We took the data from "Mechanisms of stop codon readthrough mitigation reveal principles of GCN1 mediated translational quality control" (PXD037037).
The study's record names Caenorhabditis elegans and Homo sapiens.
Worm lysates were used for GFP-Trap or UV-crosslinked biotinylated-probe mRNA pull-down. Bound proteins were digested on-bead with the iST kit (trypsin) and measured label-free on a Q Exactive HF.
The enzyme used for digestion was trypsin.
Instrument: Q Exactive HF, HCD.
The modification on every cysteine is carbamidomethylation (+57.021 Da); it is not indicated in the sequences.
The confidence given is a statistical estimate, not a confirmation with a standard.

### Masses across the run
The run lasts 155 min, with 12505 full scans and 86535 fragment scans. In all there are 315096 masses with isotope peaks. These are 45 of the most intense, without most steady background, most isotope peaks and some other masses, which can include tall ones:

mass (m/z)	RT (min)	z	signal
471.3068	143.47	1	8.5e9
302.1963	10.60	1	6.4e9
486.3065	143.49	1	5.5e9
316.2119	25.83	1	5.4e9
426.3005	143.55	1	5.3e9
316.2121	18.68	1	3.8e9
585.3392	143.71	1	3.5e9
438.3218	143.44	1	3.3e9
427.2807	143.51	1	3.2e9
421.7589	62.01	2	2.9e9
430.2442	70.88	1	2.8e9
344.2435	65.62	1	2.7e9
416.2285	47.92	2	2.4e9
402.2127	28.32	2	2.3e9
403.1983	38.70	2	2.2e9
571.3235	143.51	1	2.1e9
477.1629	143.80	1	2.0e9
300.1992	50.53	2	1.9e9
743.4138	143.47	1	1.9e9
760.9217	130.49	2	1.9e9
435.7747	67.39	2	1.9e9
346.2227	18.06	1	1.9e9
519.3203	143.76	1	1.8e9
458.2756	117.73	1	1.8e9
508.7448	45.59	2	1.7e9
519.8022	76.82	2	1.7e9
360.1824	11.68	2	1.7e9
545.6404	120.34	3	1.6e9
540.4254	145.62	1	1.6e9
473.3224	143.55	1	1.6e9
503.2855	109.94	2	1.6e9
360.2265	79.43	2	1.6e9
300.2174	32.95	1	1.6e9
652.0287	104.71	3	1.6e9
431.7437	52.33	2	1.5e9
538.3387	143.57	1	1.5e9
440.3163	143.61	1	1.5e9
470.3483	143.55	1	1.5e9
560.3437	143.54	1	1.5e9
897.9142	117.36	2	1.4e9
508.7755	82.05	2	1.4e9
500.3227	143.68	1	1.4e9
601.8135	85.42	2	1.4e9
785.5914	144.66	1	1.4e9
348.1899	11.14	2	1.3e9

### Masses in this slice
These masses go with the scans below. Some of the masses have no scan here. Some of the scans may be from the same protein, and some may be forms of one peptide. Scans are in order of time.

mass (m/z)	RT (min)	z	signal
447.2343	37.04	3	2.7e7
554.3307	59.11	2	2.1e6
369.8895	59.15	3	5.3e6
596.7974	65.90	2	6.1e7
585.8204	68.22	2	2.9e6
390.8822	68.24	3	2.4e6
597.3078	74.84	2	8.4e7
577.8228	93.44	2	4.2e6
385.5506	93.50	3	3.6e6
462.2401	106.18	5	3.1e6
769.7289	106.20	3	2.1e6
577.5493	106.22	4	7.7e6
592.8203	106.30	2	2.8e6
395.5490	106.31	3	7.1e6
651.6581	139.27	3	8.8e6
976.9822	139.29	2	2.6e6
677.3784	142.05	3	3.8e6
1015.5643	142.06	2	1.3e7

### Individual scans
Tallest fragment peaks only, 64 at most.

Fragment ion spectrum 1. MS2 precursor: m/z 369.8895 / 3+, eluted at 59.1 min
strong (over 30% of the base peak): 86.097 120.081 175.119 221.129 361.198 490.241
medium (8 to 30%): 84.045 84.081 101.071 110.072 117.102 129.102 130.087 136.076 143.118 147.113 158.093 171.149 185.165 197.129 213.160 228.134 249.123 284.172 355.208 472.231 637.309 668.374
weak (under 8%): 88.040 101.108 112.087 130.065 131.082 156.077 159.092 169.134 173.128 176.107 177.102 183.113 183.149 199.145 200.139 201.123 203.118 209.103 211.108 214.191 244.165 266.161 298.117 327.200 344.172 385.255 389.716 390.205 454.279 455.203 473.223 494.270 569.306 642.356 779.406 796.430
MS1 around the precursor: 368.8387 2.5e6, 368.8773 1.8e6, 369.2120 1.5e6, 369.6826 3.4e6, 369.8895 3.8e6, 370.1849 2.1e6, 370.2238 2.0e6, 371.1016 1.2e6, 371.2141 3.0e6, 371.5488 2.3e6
Ion assignments:
147.113	y1 +K
284.172	y2 +H
355.208	y3 +A
454.279	y4 +V
569.306	y5 +D
668.374	y6 +V
796.430	y7 +Q
213.160	b2 +IV
129.102	y1-18
130.087	y1-17
266.161	y2-18
779.406	y7-17
389.716	y7-18^2
390.205	y7-17^2
185.165	a2
327.200	internal-VVQ
84.045	immonium Q-17
84.081	immonium K-17
86.097	immonium L/I
88.040	immonium D
101.071	immonium Q
101.108	immonium K
110.072	immonium H
Call: IVVQVDVAHK - 99%
From: CARMIL pleckstrin homology domain-containing protein (crml-1, Q21301)

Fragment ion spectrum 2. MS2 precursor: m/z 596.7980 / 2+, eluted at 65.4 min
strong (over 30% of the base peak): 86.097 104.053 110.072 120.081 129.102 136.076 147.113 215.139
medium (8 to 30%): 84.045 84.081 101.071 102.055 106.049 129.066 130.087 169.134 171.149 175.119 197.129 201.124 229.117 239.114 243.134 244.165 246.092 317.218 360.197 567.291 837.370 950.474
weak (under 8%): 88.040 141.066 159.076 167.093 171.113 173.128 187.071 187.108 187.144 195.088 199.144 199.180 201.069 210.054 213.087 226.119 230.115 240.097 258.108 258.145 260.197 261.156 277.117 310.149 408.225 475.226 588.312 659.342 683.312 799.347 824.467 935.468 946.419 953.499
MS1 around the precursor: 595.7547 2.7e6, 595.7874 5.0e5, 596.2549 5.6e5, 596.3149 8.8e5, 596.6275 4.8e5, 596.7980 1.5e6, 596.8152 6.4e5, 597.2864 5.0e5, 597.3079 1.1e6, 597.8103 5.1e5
Ion assignments:
147.113	y1 +K
261.156	y2 +N
408.225	y3 +F
837.370	y7
243.134	b2 +EI
129.102	y1-18
130.087	y1-17
102.055	a1
215.139	a2
84.045	immonium E-18
84.081	immonium K-17
86.097	immonium L/I
120.081	immonium F
Call: EIIGNEEFNK - 99%
From: glucuronosyltransferase (ugt-1, Q17403)

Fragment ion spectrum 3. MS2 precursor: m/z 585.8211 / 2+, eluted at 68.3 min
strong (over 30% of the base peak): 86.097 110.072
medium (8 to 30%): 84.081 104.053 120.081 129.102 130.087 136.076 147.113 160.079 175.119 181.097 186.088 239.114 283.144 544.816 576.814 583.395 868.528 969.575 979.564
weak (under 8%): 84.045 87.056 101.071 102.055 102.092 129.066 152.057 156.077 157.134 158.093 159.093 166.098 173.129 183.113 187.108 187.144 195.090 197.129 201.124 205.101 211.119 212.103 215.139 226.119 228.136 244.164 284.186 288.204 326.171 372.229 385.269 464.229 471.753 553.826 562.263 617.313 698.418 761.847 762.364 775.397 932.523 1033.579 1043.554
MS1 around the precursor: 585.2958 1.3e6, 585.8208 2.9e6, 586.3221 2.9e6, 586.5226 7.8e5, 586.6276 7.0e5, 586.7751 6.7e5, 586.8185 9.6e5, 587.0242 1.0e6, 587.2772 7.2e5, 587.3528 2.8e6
Ion assignments:
175.119	y1 +R
288.204	y2 +I
932.523	y8
1033.579	y9 +T
239.114	b2 +HT
158.093	y1-17
583.395	y5-64
698.418	y6-64
868.528	y8-64
969.575	y9-64
211.119	a2
576.814	parent-18^2
86.097	immonium L/I
104.053	immonium M
110.072	immonium H
Call: HTGIDM[Oxidation]VIIR - 90%
From: Isocitrate dehydrogenase [NAD] subunit, mitochondrial (idhg-1, Q20049)

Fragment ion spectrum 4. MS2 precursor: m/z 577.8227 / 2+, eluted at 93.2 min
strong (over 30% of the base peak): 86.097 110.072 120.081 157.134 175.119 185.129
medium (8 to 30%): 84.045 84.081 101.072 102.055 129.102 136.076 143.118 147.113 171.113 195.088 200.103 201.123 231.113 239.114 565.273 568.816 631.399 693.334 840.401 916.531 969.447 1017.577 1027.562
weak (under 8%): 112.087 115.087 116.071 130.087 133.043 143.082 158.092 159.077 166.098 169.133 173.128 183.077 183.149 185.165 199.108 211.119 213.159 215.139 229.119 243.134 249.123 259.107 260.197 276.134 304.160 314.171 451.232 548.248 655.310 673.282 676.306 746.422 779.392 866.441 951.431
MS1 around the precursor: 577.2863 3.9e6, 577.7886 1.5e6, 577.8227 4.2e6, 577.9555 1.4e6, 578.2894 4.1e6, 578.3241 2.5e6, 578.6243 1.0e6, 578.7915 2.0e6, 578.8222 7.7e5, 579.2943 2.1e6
Compared with scan 3, the neutral mass is about 16.00 Da lighter. Shared peaks include scan 3's b2 and y1. Shifted by that mass: that scan's y8 to 916.531, y9 to 1017.577.
Ion assignments:
175.119	y1 +R
631.399	y5
746.422	y6 +D
916.531	y8 +GI
1017.577	y9 +T
239.114	b2 +HT
158.092	y1-17
211.119	a2
568.816	parent-18^2
86.097	immonium L/I
110.072	immonium H
112.087	immonium R-17
Call: HTGIDMVIIR - 99%
From: Isocitrate dehydrogenase [NAD] subunit, mitochondrial (idhg-1, Q20049)
Probably co-isolated: ALEFQNFER [z=2] - b2 185.129, y2 304.160, b3 314.171, y3 451.232, y4 565.273, y5 693.334, y6 840.401, y7 969.447

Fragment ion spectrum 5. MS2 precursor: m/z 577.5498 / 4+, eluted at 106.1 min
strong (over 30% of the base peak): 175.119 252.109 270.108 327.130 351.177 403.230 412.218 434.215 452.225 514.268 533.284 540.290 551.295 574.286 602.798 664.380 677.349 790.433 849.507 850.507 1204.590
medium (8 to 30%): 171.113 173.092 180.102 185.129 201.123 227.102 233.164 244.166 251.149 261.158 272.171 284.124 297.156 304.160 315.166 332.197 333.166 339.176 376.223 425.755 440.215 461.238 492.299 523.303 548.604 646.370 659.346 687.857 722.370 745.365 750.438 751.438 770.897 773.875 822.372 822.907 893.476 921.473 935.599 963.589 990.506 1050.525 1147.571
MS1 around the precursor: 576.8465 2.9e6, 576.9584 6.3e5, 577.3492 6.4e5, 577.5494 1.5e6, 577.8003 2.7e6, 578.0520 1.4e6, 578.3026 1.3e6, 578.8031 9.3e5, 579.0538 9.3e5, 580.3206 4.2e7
Ion assignments:
175.119	y1 +R
304.160	y2 +E
403.230	y3 +V
540.290	y4 +H
677.349	y5 +H
339.176	y5^2
790.433	y6 +L
921.473	y7 +M
461.238	y7^2
1050.525	y8 +E
1147.571	y9 +P
574.286	y9^2
1204.590	y10 +G
602.798	y10^2
659.346	y11^2 +I
687.857	y12^2 +G
745.365	y13^2 +D
773.875	y14^2 +G
548.604	y15^3 +P
252.109	b2 +HN
351.177	b3 +V
452.225	b4 +T
551.295	b5 +V
664.380	b6 +L
990.506	b10
333.166	b3-18
434.215	b4-18
533.284	b5-18
646.370	b6-18
171.113	internal-GI
201.123	internal-VT
227.102	internal-PE
251.149	internal-LH
270.108	internal-PGD
284.124	internal-GPE
297.156	internal-NVT-18
315.166	internal-NVT
327.130	internal-PGDG
440.215	internal-PGDGI
Call: HNVTVLPGDGIGPEMLHHVER - 99%
From: Isocitrate dehydrogenase [NAD] subunit, mitochondrial (idhg-1, Q20049)

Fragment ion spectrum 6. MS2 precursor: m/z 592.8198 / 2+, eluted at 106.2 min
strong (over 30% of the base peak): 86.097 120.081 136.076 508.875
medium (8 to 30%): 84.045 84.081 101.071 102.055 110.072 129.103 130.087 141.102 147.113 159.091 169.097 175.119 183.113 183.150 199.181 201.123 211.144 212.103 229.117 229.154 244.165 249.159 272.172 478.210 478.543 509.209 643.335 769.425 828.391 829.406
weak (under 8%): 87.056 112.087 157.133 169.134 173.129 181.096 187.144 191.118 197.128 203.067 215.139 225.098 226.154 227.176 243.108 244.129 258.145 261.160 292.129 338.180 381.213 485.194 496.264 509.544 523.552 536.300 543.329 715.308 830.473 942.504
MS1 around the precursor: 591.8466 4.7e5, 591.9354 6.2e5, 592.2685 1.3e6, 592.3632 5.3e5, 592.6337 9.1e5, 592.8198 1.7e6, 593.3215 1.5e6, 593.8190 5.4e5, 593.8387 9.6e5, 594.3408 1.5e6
Ion assignments:
147.113	y1 +K
244.165	y2 +P
229.117	b2 +ID
715.308	b6
828.391	b7 +L
129.103	y1-18
130.087	y1-17
226.154	y2-18
201.123	a2
338.180	internal-SHL
84.081	immonium K-17
86.097	immonium L/I
110.072	immonium H
120.081	immonium F
Call: IDDFSHLLPK - 98%
From: CARMIL pleckstrin homology domain-containing protein (crml-1, Q21301)

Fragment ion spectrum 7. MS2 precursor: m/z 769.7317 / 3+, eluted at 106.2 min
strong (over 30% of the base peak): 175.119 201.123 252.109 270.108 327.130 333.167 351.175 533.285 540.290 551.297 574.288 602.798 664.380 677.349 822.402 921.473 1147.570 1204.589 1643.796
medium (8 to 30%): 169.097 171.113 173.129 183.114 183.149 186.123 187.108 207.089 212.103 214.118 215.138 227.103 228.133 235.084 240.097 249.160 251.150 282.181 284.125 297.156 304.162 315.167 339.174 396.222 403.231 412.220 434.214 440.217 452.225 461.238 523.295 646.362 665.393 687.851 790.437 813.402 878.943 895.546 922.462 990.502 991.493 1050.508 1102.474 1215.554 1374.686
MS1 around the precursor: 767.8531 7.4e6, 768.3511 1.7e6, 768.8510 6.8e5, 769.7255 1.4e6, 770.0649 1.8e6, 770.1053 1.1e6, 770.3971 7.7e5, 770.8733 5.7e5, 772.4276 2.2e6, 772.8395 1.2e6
The same neutral mass as scan 5, at another charge and at about the same time. Shared peaks include scan 5's y7, y7^2, y8, y9, y9^2, y10, y10^2 and y12^2.
Ion assignments:
175.119	y1 +R
304.162	y2 +E
403.231	y3 +V
540.290	y4 +H
677.349	y5 +H
339.174	y5^2
790.437	y6 +L
921.473	y7 +M
461.238	y7^2
1050.508	y8 +E
1147.570	y9 +P
574.288	y9^2
1204.589	y10 +G
602.798	y10^2
1374.686	y12 +GI
687.851	y12^2
1643.796	y15 +PGD
822.402	y15^2
878.943	y16^2 +L
252.109	b2 +HN
351.175	b3 +V
452.225	b4 +T
551.297	b5 +V
664.380	b6 +L
990.502	b10
813.402	y15-18^2
235.084	b2-17
333.167	b3-18
434.214	b4-18
533.285	b5-18
646.362	b6-18
171.113	internal-GI
173.129	internal-VT-28
183.114	internal-VT-18
186.123	internal-NV-28
201.123	internal-VT
214.118	internal-NV
227.103	internal-PE
228.133	internal-GIG
251.150	internal-LH
270.108	internal-PGD
284.125	internal-GPE
297.156	internal-NVT-18
315.167	internal-NVT
327.130	internal-PGDG
440.217	internal-PGDGI
Call: HNVTVLPGDGIGPEMLHHVER - 99%
From: Isocitrate dehydrogenase [NAD] subunit, mitochondrial (idhg-1, Q20049)

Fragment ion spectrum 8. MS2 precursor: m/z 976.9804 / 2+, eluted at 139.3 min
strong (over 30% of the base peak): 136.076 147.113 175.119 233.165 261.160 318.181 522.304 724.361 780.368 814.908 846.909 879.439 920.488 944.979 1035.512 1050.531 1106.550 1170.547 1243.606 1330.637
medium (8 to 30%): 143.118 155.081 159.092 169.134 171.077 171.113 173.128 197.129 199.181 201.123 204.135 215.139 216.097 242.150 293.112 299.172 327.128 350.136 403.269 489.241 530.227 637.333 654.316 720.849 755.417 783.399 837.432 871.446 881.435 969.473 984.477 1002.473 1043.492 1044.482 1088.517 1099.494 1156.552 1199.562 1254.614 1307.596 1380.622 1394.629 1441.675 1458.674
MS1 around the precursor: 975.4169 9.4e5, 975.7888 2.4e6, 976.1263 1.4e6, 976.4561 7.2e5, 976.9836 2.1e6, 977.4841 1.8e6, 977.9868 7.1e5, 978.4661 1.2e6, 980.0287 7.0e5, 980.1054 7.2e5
Ion assignments:
175.119	y1 +R
522.304	y4 +SLF
637.333	y5 +D
724.361	y6 +S
837.432	y7 +I
984.477	y8 +M[Oxidation]
1099.494	y9 +D
1170.547	y10 +A
1307.596	y11 +H
654.316	y11^2
1394.629	y12 +S
846.909	y15^2 +GLQ
261.160	b2 +FL
318.181	b3 +G
969.473	b9
920.488	y8-64
1035.512	y9-64
1106.550	y10-64
1243.606	y11-64
1330.637	y12-64
814.908	y15-64^2
233.165	a2
944.979	parent-64^2
299.172	internal-GLQ
Call: FLGLQSHADM[Oxidation]ISDSLFR - 99%
From: Isocitrate dehydrogenase [NAD] subunit, mitochondrial (idhg-1, Q20049)

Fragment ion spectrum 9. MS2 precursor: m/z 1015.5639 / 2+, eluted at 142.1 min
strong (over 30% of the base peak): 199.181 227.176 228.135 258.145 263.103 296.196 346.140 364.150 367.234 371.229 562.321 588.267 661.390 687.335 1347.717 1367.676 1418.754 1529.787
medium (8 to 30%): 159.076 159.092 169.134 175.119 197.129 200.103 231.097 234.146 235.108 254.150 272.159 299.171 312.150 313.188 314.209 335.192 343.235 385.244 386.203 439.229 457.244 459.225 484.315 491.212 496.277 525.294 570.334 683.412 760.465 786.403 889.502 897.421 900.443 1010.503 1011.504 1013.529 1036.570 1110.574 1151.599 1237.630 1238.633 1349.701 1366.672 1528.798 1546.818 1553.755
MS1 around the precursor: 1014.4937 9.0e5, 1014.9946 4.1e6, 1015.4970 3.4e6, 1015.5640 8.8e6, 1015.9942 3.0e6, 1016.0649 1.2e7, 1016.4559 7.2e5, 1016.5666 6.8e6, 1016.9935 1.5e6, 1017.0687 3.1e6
Ion assignments:
234.146	y2 +SK
335.192	y3 +T
562.321	y5 +NL
661.390	y6 +V
760.465	y7 +V
889.502	y8 +E
1036.570	y9 +F
1151.599	y10 +D
1347.717	y12 +PV
1418.754	y13 +A
1546.818	y14 +Q
227.176	b2 +IL
314.209	b3 +S
385.244	b4 +A
484.315	b5 +V
683.412	b7 +QA
1528.798	y14-18
1529.787	y14-17
296.196	b3-18
367.234	b4-18
199.181	a2
159.076	internal-SA
169.134	internal-PV-28
197.129	internal-PV
200.103	internal-QA
228.135	internal-VQ
235.108	internal-DF-28
258.145	internal-SAV
263.103	internal-DF
299.171	internal-AVQ
313.188	internal-VVN
371.229	internal-LSAV
386.203	internal-SAVQ
459.225	internal-PVDF
491.212	internal-VDFE
588.267	internal-PVDFE
687.335	internal-PVDFEV
Call: ILSAVQAPVDFEVVNLTSK - 99%
From: Isocitrate dehydrogenase [NAD] subunit, mitochondrial (idhg-1, Q20049)

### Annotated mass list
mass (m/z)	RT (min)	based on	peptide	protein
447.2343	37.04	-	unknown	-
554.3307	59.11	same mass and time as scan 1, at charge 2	IVVQVDVAHK	crml-1
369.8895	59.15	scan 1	IVVQVDVAHK	crml-1
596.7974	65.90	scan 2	EIIGNEEFNK	ugt-1
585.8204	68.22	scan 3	HTGIDM[Oxidation]VIIR	idhg-1
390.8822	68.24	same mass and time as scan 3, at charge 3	HTGIDM[Oxidation]VIIR	idhg-1
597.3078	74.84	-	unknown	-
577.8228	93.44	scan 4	HTGIDMVIIR	idhg-1
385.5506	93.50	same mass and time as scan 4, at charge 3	HTGIDMVIIR	idhg-1
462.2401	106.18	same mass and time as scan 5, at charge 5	HNVTVLPGDGIGPEMLHHVER	idhg-1
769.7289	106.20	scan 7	HNVTVLPGDGIGPEMLHHVER	idhg-1
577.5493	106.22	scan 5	HNVTVLPGDGIGPEMLHHVER	idhg-1
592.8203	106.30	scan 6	IDDFSHLLPK	crml-1
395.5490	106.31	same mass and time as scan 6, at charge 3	IDDFSHLLPK	crml-1
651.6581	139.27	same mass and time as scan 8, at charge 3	FLGLQSHADM[Oxidation]ISDSLFR	idhg-1
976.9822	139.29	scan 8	FLGLQSHADM[Oxidation]ISDSLFR	idhg-1
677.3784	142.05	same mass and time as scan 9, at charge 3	ILSAVQAPVDFEVVNLTSK	idhg-1
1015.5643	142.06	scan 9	ILSAVQAPVDFEVVNLTSK	idhg-1

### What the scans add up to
- Scans 1 and 6: 2 peptides of CARMIL pleckstrin homology domain-containing protein (crml-1, Q21301). These scans cover residues 32-41 and 200-209 of its 1056 residues.
- Scans 3, 4, 5, 7, 8 and 9: 4 peptides of Isocitrate dehydrogenase [NAD] subunit, mitochondrial (idhg-1, Q20049). These scans cover residues 52-91, 155-164 and 340-356 of its 396 residues.